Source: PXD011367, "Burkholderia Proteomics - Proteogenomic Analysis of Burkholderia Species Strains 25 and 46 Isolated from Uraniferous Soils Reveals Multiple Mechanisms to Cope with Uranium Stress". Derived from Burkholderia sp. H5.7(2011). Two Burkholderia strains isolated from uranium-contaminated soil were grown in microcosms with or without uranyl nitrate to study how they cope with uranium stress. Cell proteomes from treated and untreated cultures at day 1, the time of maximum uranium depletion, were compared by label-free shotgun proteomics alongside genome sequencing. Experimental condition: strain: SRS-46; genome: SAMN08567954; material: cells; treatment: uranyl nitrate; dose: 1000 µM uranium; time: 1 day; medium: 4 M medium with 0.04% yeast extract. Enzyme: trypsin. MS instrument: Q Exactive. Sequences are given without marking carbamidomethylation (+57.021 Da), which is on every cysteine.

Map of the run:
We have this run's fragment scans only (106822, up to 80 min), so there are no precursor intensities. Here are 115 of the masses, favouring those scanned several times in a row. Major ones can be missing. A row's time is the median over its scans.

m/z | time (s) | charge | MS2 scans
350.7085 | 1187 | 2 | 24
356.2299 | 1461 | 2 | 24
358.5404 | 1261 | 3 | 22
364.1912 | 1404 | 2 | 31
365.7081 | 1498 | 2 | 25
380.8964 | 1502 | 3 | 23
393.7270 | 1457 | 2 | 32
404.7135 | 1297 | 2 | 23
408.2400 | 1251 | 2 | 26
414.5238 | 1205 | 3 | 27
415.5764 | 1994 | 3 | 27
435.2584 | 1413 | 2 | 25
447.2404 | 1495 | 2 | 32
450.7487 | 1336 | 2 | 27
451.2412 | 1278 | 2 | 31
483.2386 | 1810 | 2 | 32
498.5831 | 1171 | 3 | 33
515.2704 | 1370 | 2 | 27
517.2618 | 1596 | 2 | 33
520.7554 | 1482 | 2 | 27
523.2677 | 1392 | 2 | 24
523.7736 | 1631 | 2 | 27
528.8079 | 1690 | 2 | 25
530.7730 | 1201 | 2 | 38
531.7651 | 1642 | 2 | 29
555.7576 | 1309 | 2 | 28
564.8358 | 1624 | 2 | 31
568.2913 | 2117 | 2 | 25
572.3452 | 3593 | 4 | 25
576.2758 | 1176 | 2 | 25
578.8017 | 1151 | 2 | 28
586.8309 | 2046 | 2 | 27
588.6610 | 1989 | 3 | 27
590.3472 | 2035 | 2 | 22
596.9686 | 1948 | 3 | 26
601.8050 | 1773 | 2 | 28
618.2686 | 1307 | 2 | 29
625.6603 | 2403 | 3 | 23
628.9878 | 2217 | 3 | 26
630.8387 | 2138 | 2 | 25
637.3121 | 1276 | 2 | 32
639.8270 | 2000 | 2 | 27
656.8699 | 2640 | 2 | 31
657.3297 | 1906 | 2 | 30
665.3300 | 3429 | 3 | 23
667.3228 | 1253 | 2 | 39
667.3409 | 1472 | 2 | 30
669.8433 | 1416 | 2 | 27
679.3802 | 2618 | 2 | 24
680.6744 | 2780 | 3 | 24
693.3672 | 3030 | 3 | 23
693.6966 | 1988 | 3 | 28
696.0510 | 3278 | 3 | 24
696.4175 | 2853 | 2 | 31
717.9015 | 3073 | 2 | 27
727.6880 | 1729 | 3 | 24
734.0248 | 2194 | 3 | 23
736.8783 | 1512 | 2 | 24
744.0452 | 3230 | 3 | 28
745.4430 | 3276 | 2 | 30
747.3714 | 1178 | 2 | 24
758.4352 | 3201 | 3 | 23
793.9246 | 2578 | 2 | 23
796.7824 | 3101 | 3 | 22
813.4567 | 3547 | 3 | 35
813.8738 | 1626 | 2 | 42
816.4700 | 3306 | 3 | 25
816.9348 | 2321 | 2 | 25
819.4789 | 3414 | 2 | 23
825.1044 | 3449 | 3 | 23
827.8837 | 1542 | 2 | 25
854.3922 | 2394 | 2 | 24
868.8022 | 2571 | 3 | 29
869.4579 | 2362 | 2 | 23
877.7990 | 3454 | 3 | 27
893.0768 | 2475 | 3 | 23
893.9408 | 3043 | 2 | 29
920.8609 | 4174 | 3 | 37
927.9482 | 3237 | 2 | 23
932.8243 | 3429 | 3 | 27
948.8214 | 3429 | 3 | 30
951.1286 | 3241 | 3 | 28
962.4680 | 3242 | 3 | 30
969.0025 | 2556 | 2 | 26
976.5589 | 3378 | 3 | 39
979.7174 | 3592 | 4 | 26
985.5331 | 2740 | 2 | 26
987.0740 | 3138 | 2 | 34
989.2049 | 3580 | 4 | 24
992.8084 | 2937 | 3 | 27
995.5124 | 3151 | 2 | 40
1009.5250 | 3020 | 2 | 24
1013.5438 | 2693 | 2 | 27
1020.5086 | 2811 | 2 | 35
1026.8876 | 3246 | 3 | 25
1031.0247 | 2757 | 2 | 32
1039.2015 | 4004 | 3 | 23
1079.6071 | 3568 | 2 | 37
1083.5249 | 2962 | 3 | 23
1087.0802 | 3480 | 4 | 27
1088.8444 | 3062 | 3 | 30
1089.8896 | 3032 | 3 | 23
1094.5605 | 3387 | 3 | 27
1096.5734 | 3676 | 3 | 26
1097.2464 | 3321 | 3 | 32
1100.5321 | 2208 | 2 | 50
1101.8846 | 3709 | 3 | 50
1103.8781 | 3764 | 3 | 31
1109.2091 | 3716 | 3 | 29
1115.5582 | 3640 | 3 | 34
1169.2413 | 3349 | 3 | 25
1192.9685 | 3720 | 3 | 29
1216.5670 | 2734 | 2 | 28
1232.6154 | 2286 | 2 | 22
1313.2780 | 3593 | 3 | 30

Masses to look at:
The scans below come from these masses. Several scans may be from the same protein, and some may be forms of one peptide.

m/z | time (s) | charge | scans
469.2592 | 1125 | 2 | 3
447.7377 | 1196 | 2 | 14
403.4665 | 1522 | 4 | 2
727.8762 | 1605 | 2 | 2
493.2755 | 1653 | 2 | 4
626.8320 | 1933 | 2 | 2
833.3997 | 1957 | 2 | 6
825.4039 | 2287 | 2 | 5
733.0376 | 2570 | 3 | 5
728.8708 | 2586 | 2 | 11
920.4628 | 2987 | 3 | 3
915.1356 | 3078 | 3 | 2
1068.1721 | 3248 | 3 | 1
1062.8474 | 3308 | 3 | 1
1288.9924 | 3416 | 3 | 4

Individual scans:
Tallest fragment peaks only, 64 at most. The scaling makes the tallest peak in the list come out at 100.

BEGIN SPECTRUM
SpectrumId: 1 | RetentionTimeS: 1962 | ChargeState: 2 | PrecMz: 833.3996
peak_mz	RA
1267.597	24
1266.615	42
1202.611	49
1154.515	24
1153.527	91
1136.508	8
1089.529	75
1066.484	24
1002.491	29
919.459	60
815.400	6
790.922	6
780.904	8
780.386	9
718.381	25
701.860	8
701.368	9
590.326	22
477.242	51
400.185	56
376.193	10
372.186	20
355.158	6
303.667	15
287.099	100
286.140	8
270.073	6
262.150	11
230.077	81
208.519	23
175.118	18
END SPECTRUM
Peak assignments: 175.12 = y1, 230.08 = b2, 262.15 = y2, 270.07 = b3-NH3, 286.14 = int. DGL, 287.10 = b3, 372.19 = a4, 376.19 = y3, 400.19 = b4, 477.24 = y4, 590.33 = y5, 718.38 = y7, 815.40 = y8-NH3, 919.46 = y9, 1002.49 = y10-CH4SO, 1066.48 = y10, 1089.53 = y11-CH4SO, 1136.51 = y11-NH3, 1153.53 = y11, 1202.61 = y12-CH4SO, 1266.62 = y12
Hits:
1. NDGLLSM(ox)SNGAITNSR (0.99)

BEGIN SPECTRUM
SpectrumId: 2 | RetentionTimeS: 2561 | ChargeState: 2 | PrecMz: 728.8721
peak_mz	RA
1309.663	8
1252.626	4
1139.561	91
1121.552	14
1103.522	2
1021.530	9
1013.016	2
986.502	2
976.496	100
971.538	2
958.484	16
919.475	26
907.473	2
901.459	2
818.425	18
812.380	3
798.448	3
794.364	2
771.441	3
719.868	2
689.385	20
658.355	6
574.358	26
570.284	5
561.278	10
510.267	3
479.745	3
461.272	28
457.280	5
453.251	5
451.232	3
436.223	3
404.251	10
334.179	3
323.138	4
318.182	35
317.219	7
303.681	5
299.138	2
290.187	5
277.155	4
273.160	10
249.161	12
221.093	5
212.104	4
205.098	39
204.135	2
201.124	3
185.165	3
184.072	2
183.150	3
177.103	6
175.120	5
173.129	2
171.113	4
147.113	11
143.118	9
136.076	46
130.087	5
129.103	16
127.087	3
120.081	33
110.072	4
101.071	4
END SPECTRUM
Peak assignments: 120.08 = imm. F, 129.10 = y1-H2O, 130.09 = y1-NH3, 136.08 = imm. Y, 143.12 = int. GI-CO, 147.11 = y1, 171.11 = int. GI, 177.10 = a2, 205.10 = b2, 221.09 = int. YG, 249.16 = int. IY-CO, 277.16 = int. IY, 290.19 = a3, 317.22 = y3, 318.18 = b3, 334.18 = int. GIY, 404.25 = y4, 451.23 = y9-H2O++, 461.27 = y5, 479.75 = y10-H2O++, 561.28 = y11-H2O++, 570.28 = y11++, 574.36 = y6, 689.39 = y7, 719.87 = precursor-H2O++, 818.43 = y8, 901.46 = y9-H2O, 919.48 = y9, 958.48 = y10-H2O, 976.50 = y10, 1121.55 = y11-H2O, 1139.56 = y11, 1309.66 = y13
Hits:
1. FGIYGTEDLGSGLK (0.99)

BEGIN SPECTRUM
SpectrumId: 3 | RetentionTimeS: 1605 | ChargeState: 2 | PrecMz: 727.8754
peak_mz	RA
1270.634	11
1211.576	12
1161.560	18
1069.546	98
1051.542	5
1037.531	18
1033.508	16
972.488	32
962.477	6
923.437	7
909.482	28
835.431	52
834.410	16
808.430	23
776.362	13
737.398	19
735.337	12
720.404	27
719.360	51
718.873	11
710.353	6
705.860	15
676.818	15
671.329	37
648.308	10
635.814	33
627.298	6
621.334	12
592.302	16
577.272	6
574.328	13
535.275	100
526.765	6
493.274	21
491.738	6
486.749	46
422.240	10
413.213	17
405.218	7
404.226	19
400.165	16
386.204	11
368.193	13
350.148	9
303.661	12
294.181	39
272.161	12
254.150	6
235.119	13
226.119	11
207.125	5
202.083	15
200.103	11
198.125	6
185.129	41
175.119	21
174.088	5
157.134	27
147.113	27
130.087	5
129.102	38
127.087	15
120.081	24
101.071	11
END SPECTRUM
Peak assignments: 101.07 = imm. Q, 120.08 = imm. F, 129.10 = y1-H2O, 130.09 = y1-NH3, 147.11 = y1, 157.13 = a2, 174.09 = int. SN-CO, 185.13 = b2, 200.10 = int. QA, 202.08 = int. SN, 207.13 = int. PH-CO, 235.12 = int. PH, 254.15 = b3-H2O, 272.16 = b3, 294.18 = y2, 350.15 = int. PHD, 368.19 = b4-H2O, 386.20 = b4, 404.23 = y3-H2O, 405.22 = y3-NH3, 422.24 = y3, 486.75 = y8++, 493.27 = y4, 526.77 = y9-NH3++, 535.28 = y9++, 577.27 = int. PHDVQ, 592.30 = y10++, 621.33 = y5, 627.30 = y11-NH3++, 635.81 = y11++, 648.31 = int. PHDVQA, 671.33 = y12++, 718.87 = precursor-H2O++, 719.36 = precursor-NH3++, 720.40 = y6, 735.34 = b7, 834.41 = b8, 835.43 = y7, 962.48 = b9, 972.49 = y8, 1033.51 = b10, 1051.54 = y9-H2O, 1069.55 = y9, 1161.56 = b11, 1270.63 = y11
Hits:
1. IASNPHDVQAQFK (0.99)

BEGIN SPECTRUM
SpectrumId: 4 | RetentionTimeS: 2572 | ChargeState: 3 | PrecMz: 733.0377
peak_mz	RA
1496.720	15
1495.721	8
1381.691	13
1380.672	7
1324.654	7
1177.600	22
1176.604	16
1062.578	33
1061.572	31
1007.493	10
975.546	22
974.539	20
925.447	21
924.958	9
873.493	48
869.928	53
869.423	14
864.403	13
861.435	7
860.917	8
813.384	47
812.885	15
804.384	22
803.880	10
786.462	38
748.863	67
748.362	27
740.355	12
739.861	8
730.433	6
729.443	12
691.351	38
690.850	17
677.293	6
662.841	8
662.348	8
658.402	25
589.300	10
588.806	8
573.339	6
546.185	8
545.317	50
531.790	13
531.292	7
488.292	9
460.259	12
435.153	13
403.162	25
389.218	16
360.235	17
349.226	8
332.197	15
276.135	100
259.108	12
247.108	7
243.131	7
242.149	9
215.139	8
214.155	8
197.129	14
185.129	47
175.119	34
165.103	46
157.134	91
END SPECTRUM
Peak assignments: nothing assigned
Hits: unidentified
A peptide near this m/z would explain some peaks: AIFQLENGFDSTSGALGQGKR/3 at m/z 732.70, with 175.12 = y1, 185.13 = b2, 332.20 = b3, 360.24 = y3, 460.26 = b4, 488.29 = y4, 545.32 = y5, 573.34 = b5, 658.40 = y6, 786.46 = y8, 873.49 = y9, 974.54 = y10, 1061.57 = y11, 1176.60 = y12

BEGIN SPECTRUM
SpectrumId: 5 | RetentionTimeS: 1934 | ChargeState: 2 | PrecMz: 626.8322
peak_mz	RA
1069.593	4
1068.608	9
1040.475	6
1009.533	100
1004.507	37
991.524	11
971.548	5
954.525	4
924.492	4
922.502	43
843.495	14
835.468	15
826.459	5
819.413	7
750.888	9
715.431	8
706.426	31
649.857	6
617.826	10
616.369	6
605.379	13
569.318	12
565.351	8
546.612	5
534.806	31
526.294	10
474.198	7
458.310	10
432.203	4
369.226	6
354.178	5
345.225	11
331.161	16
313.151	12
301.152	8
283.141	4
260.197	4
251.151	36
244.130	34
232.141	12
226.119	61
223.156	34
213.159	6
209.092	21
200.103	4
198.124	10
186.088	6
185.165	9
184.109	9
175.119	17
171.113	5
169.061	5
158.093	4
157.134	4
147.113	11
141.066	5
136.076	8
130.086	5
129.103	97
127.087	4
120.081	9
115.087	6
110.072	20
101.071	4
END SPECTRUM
Peak assignments: 120.08 = imm. F, 158.09 = y1-NH3, 171.11 = int. LG, 175.12 = y1, 226.12 = b2-H2O, 232.14 = y2, 244.13 = b2, 313.15 = b3-H2O, 331.16 = b3, 345.23 = y3, 458.31 = y4, 569.32 = y10++, 605.38 = y5, 617.83 = precursor-H2O++, 706.43 = y6, 835.47 = y7, 922.50 = y8, 991.52 = y9-H2O, 1009.53 = y9
Hits:
1. DKSSETFILGR (0.99)

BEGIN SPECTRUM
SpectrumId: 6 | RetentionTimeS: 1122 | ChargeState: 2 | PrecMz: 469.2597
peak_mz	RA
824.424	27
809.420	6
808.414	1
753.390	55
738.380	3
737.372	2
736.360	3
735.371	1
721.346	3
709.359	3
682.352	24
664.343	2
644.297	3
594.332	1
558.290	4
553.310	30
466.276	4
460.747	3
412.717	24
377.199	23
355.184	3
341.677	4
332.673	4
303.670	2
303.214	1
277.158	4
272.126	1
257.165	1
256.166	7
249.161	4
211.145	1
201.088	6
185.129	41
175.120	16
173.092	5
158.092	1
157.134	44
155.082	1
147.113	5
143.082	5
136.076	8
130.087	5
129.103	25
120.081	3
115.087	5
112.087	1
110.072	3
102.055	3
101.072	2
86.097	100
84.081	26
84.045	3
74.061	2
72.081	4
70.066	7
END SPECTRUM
Peak assignments: 84.05 = imm. E-H2O, 84.08 = imm. K-NH3, 86.10 = imm. L/I, 102.06 = imm. E, 112.09 = imm. R-NH3, 115.09 = int. AA-CO, 136.08 = imm. Y, 143.08 = int. AA, 157.13 = a2, 158.09 = y1-NH3, 173.09 = int. AE-CO, 175.12 = y1, 185.13 = b2, 201.09 = int. AE, 256.17 = b3, 272.13 = int. AAE, 277.16 = y4++, 303.21 = y2, 332.67 = y5-H2O++, 341.68 = y5++, 377.20 = y6++, 412.72 = y7++, 460.75 = precursor-NH3++, 466.28 = y3, 553.31 = y4, 664.34 = y5-H2O, 682.35 = y5, 736.36 = y6-NH3, 753.39 = y6, 824.42 = y7
Hits:
1. LAAESYKR (0.99)

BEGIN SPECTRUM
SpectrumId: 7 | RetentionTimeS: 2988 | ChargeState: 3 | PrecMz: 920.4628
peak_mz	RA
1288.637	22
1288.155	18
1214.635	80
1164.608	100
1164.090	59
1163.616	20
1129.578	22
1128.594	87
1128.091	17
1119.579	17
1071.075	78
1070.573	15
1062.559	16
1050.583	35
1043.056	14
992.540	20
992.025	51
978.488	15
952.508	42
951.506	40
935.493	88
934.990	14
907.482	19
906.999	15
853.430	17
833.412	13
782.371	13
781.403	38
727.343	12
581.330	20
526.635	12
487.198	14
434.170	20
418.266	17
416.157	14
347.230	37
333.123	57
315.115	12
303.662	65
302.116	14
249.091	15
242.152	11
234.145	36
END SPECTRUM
Peak assignments: 234.15 = y2, 242.15 = int. GIA, 249.09 = int. M(ox)T, 315.12 = b3-H2O, 333.12 = b3, 347.23 = y3, 416.16 = b4-H2O, 418.27 = y4, 434.17 = b4, 487.20 = b5-H2O, 581.33 = y5, 781.40 = y7, 935.49 = y18++, 951.51 = y9, 952.51 = y9 isotope, 992.03 = y19++, 1050.58 = y10, 1062.56 = y21-NH3++, 1071.08 = y21++, 1119.58 = y22-NH3++, 1128.09 = y22++, 1163.62 = y23++
Hits:
1. NAM(ox)TANGTLASGN(deam)RYAVVGIAEYALSK (0.70)
2. NAM(ox)TAN(deam)GTLASGNRYAVVGIAEYALSK (0.20)
Too few site-determining ions to place the modification firmly.

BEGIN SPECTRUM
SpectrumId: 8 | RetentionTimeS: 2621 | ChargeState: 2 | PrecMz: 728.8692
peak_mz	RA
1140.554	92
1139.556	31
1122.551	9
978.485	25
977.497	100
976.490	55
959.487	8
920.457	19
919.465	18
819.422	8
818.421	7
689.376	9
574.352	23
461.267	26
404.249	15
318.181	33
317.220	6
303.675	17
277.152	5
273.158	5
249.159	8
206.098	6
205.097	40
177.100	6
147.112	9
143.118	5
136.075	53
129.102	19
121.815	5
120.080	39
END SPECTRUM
Same precursor as scan 2. Shared peaks include scan 2's y4, y5, y6, y7, y8, y9, y10 and y11.
Peak assignments: 120.08 = imm. F, 129.10 = y1-H2O, 136.08 = imm. Y, 147.11 = y1, 177.10 = a2, 205.10 = b2, 206.10 = b2 isotope, 249.16 = int. IY-CO, 277.15 = int. IY, 317.22 = y3, 318.18 = b3, 404.25 = y4, 461.27 = y5, 574.35 = y6, 689.38 = y7, 818.42 = y8, 919.47 = y9, 976.49 = y10, 1139.56 = y11
Hits:
1. FGIYGTEDLGSGLK (0.99)

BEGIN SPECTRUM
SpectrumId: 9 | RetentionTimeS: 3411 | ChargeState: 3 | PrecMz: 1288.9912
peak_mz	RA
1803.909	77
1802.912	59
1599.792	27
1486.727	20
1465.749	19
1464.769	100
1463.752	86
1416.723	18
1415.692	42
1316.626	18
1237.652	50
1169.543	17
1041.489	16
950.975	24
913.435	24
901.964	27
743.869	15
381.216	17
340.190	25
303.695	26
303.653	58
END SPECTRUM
Peak assignments: 381.22 = y3, 743.87 = b13++, 901.96 = y16++, 913.44 = b8, 1041.49 = b9, 1169.54 = b10, 1237.65 = y11, 1316.63 = b11, 1415.69 = b12, 1463.75 = y13, 1486.73 = b13, 1599.79 = b14, 1802.91 = y16, 1803.91 = y16 isotope
Hits:
1. LNRDDDAIQQFVAITQAYPELPEPYNNLAALYAK (0.90)

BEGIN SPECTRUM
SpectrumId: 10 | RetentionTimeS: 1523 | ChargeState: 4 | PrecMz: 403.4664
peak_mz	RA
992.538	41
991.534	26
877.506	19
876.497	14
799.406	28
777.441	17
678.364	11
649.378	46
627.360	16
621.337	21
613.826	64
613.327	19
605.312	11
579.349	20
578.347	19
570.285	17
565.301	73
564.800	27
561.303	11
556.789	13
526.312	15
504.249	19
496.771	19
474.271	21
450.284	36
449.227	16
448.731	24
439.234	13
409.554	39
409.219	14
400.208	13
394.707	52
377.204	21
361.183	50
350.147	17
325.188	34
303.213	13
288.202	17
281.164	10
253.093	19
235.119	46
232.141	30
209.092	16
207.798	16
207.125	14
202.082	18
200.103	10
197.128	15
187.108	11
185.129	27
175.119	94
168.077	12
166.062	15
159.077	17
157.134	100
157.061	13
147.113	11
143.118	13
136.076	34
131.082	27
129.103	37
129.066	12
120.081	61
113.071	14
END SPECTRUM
Relative to scan 3, this peptide measures about 156.10 Da heavier. Shared peaks include that scan's b2. Moved by the same mass: that scan's y1 to 303.21 (y2 here), y2 to 450.28 (y3 here), y3 to 578.35 (y4 here), y4 to 649.38 (y5 here), y5 to 777.44 (y6 here).
Peak assignments: 120.08 = imm. F, 157.13 = a2, 175.12 = y1, 185.13 = b2, 281.16 = y4-NH3++, 303.21 = y2, 325.19 = y5++, 350.15 = int. PHD, 409.22 = y10+++, 450.28 = y3, 564.80 = y9++, 578.35 = y4, 613.33 = y10++, 649.38 = y5, 777.44 = y6, 876.50 = y7, 991.53 = y8
Hits:
1. IASNPHDVQAQFKR (0.99)

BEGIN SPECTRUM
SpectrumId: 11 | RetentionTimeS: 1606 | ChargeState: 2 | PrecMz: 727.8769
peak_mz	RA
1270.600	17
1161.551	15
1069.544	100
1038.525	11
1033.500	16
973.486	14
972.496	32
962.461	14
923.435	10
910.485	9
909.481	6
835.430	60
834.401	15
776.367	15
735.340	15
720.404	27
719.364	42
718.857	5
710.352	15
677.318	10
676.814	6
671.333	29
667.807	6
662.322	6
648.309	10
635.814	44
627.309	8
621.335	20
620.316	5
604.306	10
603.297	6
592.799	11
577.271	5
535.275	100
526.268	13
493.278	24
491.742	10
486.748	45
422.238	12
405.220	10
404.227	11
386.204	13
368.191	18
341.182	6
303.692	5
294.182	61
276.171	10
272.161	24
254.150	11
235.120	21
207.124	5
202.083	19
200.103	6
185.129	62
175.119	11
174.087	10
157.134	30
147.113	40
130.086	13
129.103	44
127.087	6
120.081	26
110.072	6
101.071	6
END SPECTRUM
Same precursor as scan 3 and at about the same time. Shared peaks include that scan's y6, y7, y8, y8++, y9, y9++, y11++ and y12++.
Peak assignments: 101.07 = imm. Q, 110.07 = imm. H, 120.08 = imm. F, 129.10 = y1-H2O, 130.09 = y1-NH3, 147.11 = y1, 157.13 = a2, 174.09 = int. SN-CO, 185.13 = b2, 200.10 = int. QA, 202.08 = int. SN, 207.12 = int. PH-CO, 235.12 = int. PH, 254.15 = b3-H2O, 272.16 = b3, 276.17 = y2-H2O, 294.18 = y2, 368.19 = b4-H2O, 386.20 = b4, 404.23 = y3-H2O, 422.24 = y3, 486.75 = y8++, 493.28 = y4, 526.27 = y9-H2O++, 535.28 = y9++, 577.27 = int. PHDVQ, 604.31 = y5-NH3, 620.32 = b6, 621.34 = y5, 635.81 = y11++, 648.31 = int. PHDVQA, 662.32 = y12-H2O++, 671.33 = y12++, 719.36 = precursor-NH3++, 720.40 = y6, 735.34 = b7, 835.43 = y7, 962.46 = b9, 972.50 = y8, 1033.50 = b10, 1069.54 = y9
Hits:
1. IASNPHDVQAQFK (0.99)

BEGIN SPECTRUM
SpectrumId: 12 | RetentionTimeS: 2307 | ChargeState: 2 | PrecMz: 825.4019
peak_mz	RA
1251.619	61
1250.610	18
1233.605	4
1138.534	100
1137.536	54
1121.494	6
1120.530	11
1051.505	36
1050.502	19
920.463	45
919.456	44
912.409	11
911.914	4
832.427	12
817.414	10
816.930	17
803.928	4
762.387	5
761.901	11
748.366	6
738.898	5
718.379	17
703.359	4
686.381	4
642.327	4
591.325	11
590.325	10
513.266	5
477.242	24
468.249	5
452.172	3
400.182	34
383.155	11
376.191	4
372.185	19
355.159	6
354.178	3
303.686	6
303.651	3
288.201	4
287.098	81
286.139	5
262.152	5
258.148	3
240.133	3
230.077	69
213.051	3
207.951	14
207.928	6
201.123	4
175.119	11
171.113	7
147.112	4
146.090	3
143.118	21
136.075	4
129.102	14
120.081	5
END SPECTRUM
Against scan 1, this peptide measures about 16.00 Da lighter. Recurring here: scan 1's b4, y1, y2, y3, y4, y5, y7 and y9. Moved by the same mass: that scan's y10 to 1050.50, y11 to 1137.54, y12 to 1250.61.
Peak assignments: 143.12 = int. GL-CO, 171.11 = int. GL, 175.12 = y1, 201.12 = int. LS, 213.05 = b2-NH3, 230.08 = b2, 262.15 = y2, 286.14 = int. DGL, 287.10 = b3, 372.19 = a4, 376.19 = y3, 383.16 = b4-NH3, 400.18 = b4, 477.24 = y4, 513.27 = b5, 590.33 = y5, 718.38 = y7, 832.43 = y8, 919.46 = y9, 920.46 = y9 isotope, 1050.50 = y10, 1137.54 = y11, 1250.61 = y12
Hits:
1. NDGLLSMSNGAITNSR (0.99)

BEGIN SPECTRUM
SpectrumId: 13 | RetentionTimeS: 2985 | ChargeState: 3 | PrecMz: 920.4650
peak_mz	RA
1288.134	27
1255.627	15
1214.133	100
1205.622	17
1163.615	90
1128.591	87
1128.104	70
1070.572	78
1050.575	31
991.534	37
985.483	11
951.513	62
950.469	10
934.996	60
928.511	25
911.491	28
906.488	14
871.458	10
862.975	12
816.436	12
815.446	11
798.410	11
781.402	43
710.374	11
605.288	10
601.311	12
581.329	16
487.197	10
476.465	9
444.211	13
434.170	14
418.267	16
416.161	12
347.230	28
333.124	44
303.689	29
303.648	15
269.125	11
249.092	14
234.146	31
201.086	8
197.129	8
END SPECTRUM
Peak assignments: 201.09 = int. AE, 234.15 = y2, 249.09 = int. M(ox)T, 269.13 = b3-CH4SO, 333.12 = b3, 347.23 = y3, 416.16 = b4-H2O, 418.27 = y4, 434.17 = b4, 487.20 = b5-H2O, 581.33 = y5, 710.37 = y6, 781.40 = y7, 935.00 = y18++, 951.51 = y9, 991.53 = y19++, 1050.58 = y10, 1070.57 = y21++, 1128.10 = y22++, 1163.62 = y23++, 1205.62 = y24-NH3++, 1214.13 = y24++
Hits:
1. NAM(ox)TAN(deam)GTLASGNRYAVVGIAEYALSK (0.99)

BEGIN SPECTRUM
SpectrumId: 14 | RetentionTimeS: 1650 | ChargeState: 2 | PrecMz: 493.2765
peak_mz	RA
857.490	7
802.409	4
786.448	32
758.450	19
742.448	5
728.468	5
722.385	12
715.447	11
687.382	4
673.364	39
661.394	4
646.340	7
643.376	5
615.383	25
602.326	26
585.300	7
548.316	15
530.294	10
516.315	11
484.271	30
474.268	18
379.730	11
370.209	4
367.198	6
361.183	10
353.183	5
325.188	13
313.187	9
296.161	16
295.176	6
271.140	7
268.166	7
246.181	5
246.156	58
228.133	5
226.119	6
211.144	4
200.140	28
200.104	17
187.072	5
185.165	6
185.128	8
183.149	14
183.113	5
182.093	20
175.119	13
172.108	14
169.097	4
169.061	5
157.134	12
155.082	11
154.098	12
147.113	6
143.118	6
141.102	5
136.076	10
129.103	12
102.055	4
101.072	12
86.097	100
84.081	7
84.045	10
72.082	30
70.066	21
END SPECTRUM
Peak assignments: 84.05 = imm. Q-NH3, 86.10 = imm. L/I, 101.07 = a1, 157.13 = int. AL-CO, 172.11 = a2, 175.12 = y1, 182.09 = b2-H2O, 185.13 = int. AL, 187.07 = int. DA, 200.10 = b2, 246.16 = y2, 295.18 = b3-H2O, 296.16 = b3-NH3, 313.19 = b3, 361.18 = y3, 367.20 = b4-NH3, 474.27 = y4, 484.27 = precursor-H2O++, 585.30 = y5-NH3, 602.33 = y5, 673.36 = y6, 722.39 = b7-H2O, 786.45 = y7, 857.49 = y8
Hits:
1. QALAQLDAR (0.90)
2. QALAGAIDAR (0.05)
The evidence is split between these peptides.

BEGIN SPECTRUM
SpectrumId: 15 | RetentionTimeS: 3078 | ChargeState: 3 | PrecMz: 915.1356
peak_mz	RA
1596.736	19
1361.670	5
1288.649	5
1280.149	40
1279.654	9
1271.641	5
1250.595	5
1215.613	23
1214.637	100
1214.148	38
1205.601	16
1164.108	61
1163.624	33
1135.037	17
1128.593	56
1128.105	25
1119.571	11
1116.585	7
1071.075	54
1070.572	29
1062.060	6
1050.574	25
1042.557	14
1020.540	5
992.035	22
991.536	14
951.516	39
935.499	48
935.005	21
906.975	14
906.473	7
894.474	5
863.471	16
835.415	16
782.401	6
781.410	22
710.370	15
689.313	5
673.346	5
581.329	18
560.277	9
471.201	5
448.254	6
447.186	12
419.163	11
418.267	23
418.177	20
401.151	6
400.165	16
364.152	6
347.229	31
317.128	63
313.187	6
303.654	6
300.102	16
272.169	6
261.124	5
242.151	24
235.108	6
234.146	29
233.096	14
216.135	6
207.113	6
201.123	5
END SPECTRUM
Relative to scan 13, this peptide measures about 15.99 Da lighter. Shared peaks include that scan's y2, y3, y4, y5, y6, y7 and y9. Shifted by that mass: that scan's b3 to 317.13, b4 to 418.18.
Peak assignments: 201.12 = y4-NH3++, 207.11 = int. YA-CO, 216.14 = y2-H2O, 233.10 = int. MT, 234.15 = y2, 235.11 = int. YA, 242.15 = int. GIA, 300.10 = b3-NH3, 317.13 = b3, 347.23 = y3, 364.15 = int. AEY, 400.17 = b4-H2O, 401.15 = b4-NH3, 418.18 = b4, 418.27 = y4, 471.20 = b5-H2O, 581.33 = y5, 710.37 = y6, 781.41 = y7, 935.50 = y18++, 951.52 = y9, 992.04 = y19++, 1042.56 = y20++, 1062.06 = y21-H2O++, 1071.08 = y21++, 1119.57 = y22-NH3++, 1279.65 = y25++
Hits:
1. NAMTANGTLASGN(deam)RYAVVGIAEYALSK (0.75)
2. NAMTAN(deam)GTLASGNRYAVVGIAEYALSK (0.15)
3. none of these (0.10)
Too few site-determining ions to place the modification firmly.

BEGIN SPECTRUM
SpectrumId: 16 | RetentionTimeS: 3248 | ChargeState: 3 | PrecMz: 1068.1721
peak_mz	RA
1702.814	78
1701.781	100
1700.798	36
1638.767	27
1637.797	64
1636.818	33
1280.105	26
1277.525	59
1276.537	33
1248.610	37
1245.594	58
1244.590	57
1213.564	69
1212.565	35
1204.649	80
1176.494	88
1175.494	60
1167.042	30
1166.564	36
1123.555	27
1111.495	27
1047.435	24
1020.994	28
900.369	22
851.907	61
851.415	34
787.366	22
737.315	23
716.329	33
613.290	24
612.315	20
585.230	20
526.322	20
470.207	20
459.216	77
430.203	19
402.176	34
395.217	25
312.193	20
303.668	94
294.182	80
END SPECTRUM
Peak assignments: 395.22 = y3-CH4SO, 459.22 = y3, 716.33 = b7, 737.32 = y5, 900.37 = y6, 1020.99 = y18-NH3++, 1047.44 = y7, 1111.50 = y9-CH4SO, 1175.49 = y9, 1276.54 = y10, 1636.82 = y14-CH4SO, 1700.80 = y14
Hits:
1. IDDGPFAGVSWQASAPLTLTGAFYYDHM(ox)R (0.90)

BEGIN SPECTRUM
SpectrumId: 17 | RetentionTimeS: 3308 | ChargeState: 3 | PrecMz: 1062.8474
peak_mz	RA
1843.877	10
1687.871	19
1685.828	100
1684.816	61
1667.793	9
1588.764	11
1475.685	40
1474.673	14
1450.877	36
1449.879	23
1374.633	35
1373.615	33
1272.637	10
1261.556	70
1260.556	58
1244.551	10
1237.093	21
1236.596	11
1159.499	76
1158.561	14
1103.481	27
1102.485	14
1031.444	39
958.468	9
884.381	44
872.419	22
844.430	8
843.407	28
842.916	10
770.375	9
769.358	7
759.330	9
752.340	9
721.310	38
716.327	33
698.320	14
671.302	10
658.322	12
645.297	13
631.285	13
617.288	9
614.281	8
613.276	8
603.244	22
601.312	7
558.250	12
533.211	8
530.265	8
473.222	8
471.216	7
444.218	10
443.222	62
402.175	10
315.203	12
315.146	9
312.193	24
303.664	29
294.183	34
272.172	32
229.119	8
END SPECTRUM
Compared with scan 16, the neutral mass is about 15.97 Da lighter. The peaks in common include scan 16's b7. Shifted by that mass: that scan's y6 to 884.38, y7 to 1031.44, y9 to 1159.50, y10 to 1260.56, y14 to 1684.82.
Peak assignments: 229.12 = b2, 294.18 = int. PLT-H2O, 312.19 = int. PLT, 315.15 = int. WQ, 443.22 = y3, 558.25 = y4, 645.30 = b6, 698.32 = b7-H2O, 716.33 = b7, 721.31 = y5, 842.92 = y14++, 844.43 = a9, 872.42 = b9, 884.38 = y6, 1031.44 = y7, 1102.49 = y8, 1159.50 = y9, 1260.56 = y10, 1261.56 = y10 isotope, 1373.62 = y11, 1474.67 = y12, 1667.79 = y14-NH3, 1684.82 = y14, 1685.83 = y14 isotope
Hits:
1. IDDGPFAGVSWQASAPLTLTGAFYYDHMR (0.90)

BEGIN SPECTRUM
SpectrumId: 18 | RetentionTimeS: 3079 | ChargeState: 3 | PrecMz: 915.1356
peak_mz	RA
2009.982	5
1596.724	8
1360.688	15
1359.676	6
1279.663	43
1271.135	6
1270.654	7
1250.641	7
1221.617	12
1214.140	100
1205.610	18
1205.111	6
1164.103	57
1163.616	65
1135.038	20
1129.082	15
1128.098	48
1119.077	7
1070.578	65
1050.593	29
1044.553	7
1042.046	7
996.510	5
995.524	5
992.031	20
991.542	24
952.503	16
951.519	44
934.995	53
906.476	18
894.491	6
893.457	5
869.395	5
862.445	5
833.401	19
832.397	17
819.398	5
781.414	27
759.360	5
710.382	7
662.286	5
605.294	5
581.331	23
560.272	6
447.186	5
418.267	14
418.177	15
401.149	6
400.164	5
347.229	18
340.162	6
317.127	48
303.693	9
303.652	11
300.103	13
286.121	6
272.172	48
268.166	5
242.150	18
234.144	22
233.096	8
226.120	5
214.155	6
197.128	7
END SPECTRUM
Compared with scan 13, the neutral mass is about 15.99 Da lighter. Shared peaks include scan 13's y9, y10, y18++, y19++, y21++, y22++, y23++ and y24++. Shifted by that mass: scan 13's b3 to 317.13, b4 to 418.18.
Peak assignments: 233.10 = int. MT, 234.14 = y2, 242.15 = int. GIA, 300.10 = b3-NH3, 317.13 = b3, 347.23 = y3, 400.16 = b4-H2O, 401.15 = b4-NH3, 418.18 = b4, 418.27 = y4, 581.33 = y5, 710.38 = y6, 781.41 = y7, 894.49 = y8, 935.00 = y18++, 951.52 = y9, 991.54 = y19++, 1042.05 = y20++, 1050.59 = y10, 1070.58 = y21++, 1119.08 = y22-H2O++, 1128.10 = y22++, 1163.62 = y23++, 1205.11 = y24-H2O++, 1205.61 = y24-NH3++, 1214.14 = y24++, 1270.65 = y25-H2O++, 1271.14 = y25-NH3++, 1279.66 = y25++
Hits:
1. NAMTAN(deam)GTLASGNRYAVVGIAEYALSK (0.99)

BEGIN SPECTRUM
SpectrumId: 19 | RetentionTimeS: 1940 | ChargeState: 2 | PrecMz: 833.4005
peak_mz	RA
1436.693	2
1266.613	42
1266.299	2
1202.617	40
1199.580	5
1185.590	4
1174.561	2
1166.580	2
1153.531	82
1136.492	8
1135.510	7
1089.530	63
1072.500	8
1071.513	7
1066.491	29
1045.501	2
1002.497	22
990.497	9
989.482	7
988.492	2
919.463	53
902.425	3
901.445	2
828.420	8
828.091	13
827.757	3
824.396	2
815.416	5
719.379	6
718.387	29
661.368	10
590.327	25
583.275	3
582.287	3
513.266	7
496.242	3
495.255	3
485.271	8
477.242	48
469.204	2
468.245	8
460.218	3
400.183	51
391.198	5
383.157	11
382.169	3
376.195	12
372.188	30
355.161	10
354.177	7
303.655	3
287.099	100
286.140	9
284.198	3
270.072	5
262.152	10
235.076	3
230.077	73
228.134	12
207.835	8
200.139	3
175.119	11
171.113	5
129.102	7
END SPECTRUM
The same precursor as scan 1 and at about the same time. Shared peaks include scan 1's y3, y4, y5, y7, y9, y10, y11 and y12.
Peak assignments: 171.11 = int. GL, 175.12 = y1, 230.08 = b2, 235.08 = int. SM(ox), 262.15 = y2, 270.07 = b3-NH3, 284.20 = int. GLL, 286.14 = int. DGL, 287.10 = b3, 372.19 = a4, 376.20 = y3, 382.17 = b4-H2O, 383.16 = b4-NH3, 400.18 = b4, 460.22 = y4-NH3, 477.24 = y4, 485.27 = a5, 495.26 = b5-H2O, 496.24 = b5-NH3, 513.27 = b5, 582.29 = b6-H2O, 583.28 = b6-NH3, 590.33 = y5, 661.37 = y6, 718.39 = y7, 824.40 = precursor-H2O++, 901.45 = y9-H2O, 902.43 = y9-NH3, 919.46 = y9, 1002.50 = y10-CH4SO, 1066.49 = y10, 1089.53 = y11-CH4SO, 1135.51 = y11-H2O, 1136.49 = y11-NH3, 1153.53 = y11, 1202.62 = y12-CH4SO, 1266.61 = y12
Hits:
1. NDGLLSM(ox)SNGAITNSR (0.99)

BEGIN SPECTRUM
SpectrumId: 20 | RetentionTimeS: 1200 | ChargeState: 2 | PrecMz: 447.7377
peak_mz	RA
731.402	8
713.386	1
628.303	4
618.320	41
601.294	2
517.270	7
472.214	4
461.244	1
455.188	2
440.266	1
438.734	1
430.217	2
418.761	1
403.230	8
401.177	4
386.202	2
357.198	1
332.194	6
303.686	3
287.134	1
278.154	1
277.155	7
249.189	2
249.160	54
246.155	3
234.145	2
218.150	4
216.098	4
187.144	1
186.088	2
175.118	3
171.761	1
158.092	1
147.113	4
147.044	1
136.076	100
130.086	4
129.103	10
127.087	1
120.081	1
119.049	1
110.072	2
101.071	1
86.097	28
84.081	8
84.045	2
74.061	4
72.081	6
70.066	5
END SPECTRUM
Peak assignments: 74.06 = imm. T, 84.08 = imm. K-NH3, 86.10 = imm. L/I, 129.10 = y1-H2O, 130.09 = y1-NH3, 136.08 = imm. Y, 147.11 = y1, 158.09 = int. NA-CO, 186.09 = int. NA, 216.10 = int. TN, 218.15 = y2, 249.16 = a2, 277.16 = b2, 287.13 = int. TNA, 332.19 = y3, 357.20 = y7-H2O++, 386.20 = y4-NH3, 401.18 = int. TNAN, 403.23 = y4, 438.73 = precursor-H2O++, 517.27 = y5, 601.29 = y6-NH3, 618.32 = y6, 731.40 = y7
Hits:
1. YLTNANAK (0.99)

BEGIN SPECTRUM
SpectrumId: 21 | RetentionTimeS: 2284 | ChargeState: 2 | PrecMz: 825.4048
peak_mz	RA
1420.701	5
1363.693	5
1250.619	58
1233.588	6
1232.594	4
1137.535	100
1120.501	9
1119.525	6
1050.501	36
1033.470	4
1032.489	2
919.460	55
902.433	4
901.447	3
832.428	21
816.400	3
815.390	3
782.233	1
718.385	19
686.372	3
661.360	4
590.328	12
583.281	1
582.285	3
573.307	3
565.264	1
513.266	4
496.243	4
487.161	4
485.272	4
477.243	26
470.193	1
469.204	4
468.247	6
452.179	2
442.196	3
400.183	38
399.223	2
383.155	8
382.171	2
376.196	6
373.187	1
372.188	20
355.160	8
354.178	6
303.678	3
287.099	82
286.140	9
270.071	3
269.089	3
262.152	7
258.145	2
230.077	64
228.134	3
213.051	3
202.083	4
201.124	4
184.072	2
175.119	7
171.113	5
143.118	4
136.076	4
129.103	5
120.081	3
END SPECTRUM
The same precursor as scan 12 and at about the same time. Shared peaks include scan 12's y4, y5, y7, y8, y9, y10, y11 and y12.
Peak assignments: 143.12 = int. GL-CO, 171.11 = int. GL, 175.12 = y1, 201.12 = int. LS, 202.08 = a2, 213.05 = b2-NH3, 230.08 = b2, 262.15 = y2, 269.09 = b3-H2O, 270.07 = b3-NH3, 286.14 = int. DGL, 287.10 = b3, 372.19 = a4, 376.20 = y3, 382.17 = b4-H2O, 383.16 = b4-NH3, 399.22 = int. DGLL, 400.18 = b4, 477.24 = y4, 485.27 = a5, 496.24 = b5-NH3, 513.27 = b5, 573.31 = y5-NH3, 582.29 = b6-H2O, 590.33 = y5, 661.36 = y6, 718.39 = y7, 816.40 = precursor-H2O++, 832.43 = y8, 901.45 = y9-H2O, 902.43 = y9-NH3, 919.46 = y9, 1032.49 = y10-H2O, 1033.47 = y10-NH3, 1050.50 = y10, 1119.53 = y11-H2O, 1120.50 = y11-NH3, 1137.54 = y11, 1232.59 = y12-H2O, 1233.59 = y12-NH3, 1250.62 = y12, 1363.69 = y13
Hits:
1. NDGLLSMSNGAITNSR (0.99)

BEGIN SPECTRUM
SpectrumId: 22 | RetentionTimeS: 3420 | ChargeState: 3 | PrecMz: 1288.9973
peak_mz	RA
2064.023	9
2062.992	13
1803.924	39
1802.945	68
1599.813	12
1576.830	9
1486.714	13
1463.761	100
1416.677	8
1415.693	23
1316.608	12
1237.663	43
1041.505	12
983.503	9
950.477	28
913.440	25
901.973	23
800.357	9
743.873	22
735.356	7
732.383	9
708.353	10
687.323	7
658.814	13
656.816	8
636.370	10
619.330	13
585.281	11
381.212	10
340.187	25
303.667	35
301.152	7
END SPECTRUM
The same precursor as scan 9 and at about the same time. The peaks in common include scan 9's b13, b13++, b14, y3, y11, y13, y16 and y16++.
Peak assignments: 301.15 = int. TQA, 340.19 = int. PEL, 381.21 = y3, 585.28 = b10++, 619.33 = y11++, 636.37 = y6, 658.81 = b11++, 708.35 = b12++, 732.38 = y13++, 735.36 = b13-NH3++, 743.87 = b13++, 800.36 = b7, 901.97 = y16++, 913.44 = b8, 950.48 = b17++, 983.50 = y17++, 1041.51 = b9, 1237.66 = y11, 1316.61 = b11, 1415.69 = b12, 1463.76 = y13, 1486.71 = b13, 1576.83 = y14, 1599.81 = b14, 1802.95 = y16, 2062.99 = b18
Hits:
1. LNRDDDAIQQFVAITQAYPELPEPYNNLAALYAK (0.90)

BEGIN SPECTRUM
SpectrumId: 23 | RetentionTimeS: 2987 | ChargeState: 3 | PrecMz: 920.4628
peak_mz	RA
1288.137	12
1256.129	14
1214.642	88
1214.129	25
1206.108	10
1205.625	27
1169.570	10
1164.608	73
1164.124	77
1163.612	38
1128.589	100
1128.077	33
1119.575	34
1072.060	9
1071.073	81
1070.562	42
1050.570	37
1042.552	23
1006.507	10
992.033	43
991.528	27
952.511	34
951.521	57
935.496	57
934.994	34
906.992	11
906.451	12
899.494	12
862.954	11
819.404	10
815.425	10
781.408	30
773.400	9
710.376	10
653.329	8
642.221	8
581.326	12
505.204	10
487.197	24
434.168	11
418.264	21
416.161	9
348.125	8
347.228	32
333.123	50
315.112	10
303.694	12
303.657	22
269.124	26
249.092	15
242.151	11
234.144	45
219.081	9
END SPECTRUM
The same precursor as scan 13 and at about the same time. A modification may sit on another residue here, which would move the fragments between the two sites. Shared peaks include scan 13's y4, y5, y6, y7, y9, y10, y23++ and y24++.
Peak assignments: 219.08 = int. AM(ox), 234.14 = y2, 242.15 = int. GIA, 249.09 = int. M(ox)T, 269.12 = b3-CH4SO, 315.11 = b3-H2O, 333.12 = b3, 347.23 = y3, 416.16 = b4-H2O, 418.26 = y4, 434.17 = b4, 487.20 = b5-H2O, 505.20 = b5, 581.33 = y5, 710.38 = y6, 781.41 = y7, 935.50 = y18++, 951.52 = y9, 992.03 = y19++, 1042.55 = y20++, 1050.57 = y10, 1071.07 = y21++, 1119.58 = y22-NH3++, 1128.08 = y22++, 1163.61 = y23++, 1205.63 = y24-NH3++, 1214.13 = y24++
Hits:
1. NAM(ox)TANGTLASGN(deam)RYAVVGIAEYALSK (0.65)
2. NAM(ox)TAN(deam)GTLASGNRYAVVGIAEYALSK (0.25)
3. none of these (0.10)
Too few site-determining ions to place the modification firmly.

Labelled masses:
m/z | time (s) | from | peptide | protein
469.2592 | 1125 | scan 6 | LAAESYKR | Tetratricopeptide repeat family protein (A0AA88Z802)
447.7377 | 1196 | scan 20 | YLTNANAK | Porin (A0ABD6Q5T9)
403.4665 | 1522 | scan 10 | IASNPHDVQAQFKR | Tetratricopeptide repeat family protein (A0AA88Z802)
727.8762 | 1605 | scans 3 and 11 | IASNPHDVQAQFK | Tetratricopeptide repeat family protein (A0AA88Z802)
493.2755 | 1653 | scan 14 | QALAQLDAR | Tetratricopeptide repeat family protein (A0AA88Z802)
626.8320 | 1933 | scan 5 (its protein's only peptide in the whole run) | DKSSETFILGR | rlmE (rests on one peptide)
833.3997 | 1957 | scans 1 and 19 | NDGLLSM(ox)SNGAITNSR | a variant or close relative of Porin (A0ABD6Q5T9)
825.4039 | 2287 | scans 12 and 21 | NDGLLSMSNGAITNSR | a variant or close relative of Porin (A0ABD6Q5T9)
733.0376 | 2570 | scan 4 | unknown | -
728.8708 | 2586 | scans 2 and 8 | FGIYGTEDLGSGLK | a variant or close relative of Porin (A0ABD6Q5T9)
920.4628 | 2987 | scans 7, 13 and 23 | NAM(ox)TAN(deam)GTLASGNRYAVVGIAEYALSK | a variant or close relative of Porin (A0ABD6Q5T9)
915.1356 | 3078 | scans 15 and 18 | NAMTAN(deam)GTLASGNRYAVVGIAEYALSK | a variant or close relative of Porin (A0ABD6Q5T9)
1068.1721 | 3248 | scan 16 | IDDGPFAGVSWQASAPLTLTGAFYYDHM(ox)R | a variant or close relative of Porin (A0ABD6Q5T9)
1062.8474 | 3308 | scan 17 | IDDGPFAGVSWQASAPLTLTGAFYYDHMR | a variant or close relative of Porin (A0ABD6Q5T9)
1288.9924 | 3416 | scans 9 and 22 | LNRDDDAIQQFVAITQAYPELPEPYNNLAALYAK | Tetratricopeptide repeat family protein (A0AA88Z802)

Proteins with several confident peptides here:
- Scans 1, 2, 7, 8, 12, 13, 15, 16, 17, 18, 19, 20, 21 and 23: 5 peptides of Porin (BGV66_11300, A0ABD6Q5T9, Burkholderia ubonensis) or of its close relatives.
- Scans 3, 6, 9, 10, 11, 14 and 22: 5 peptides of Tetratricopeptide repeat family protein (DM43_4121, A0AA88Z802, Burkholderia cepacia). These scans cover residues 58-80, 87-120 and 155-162 of its 240 residues.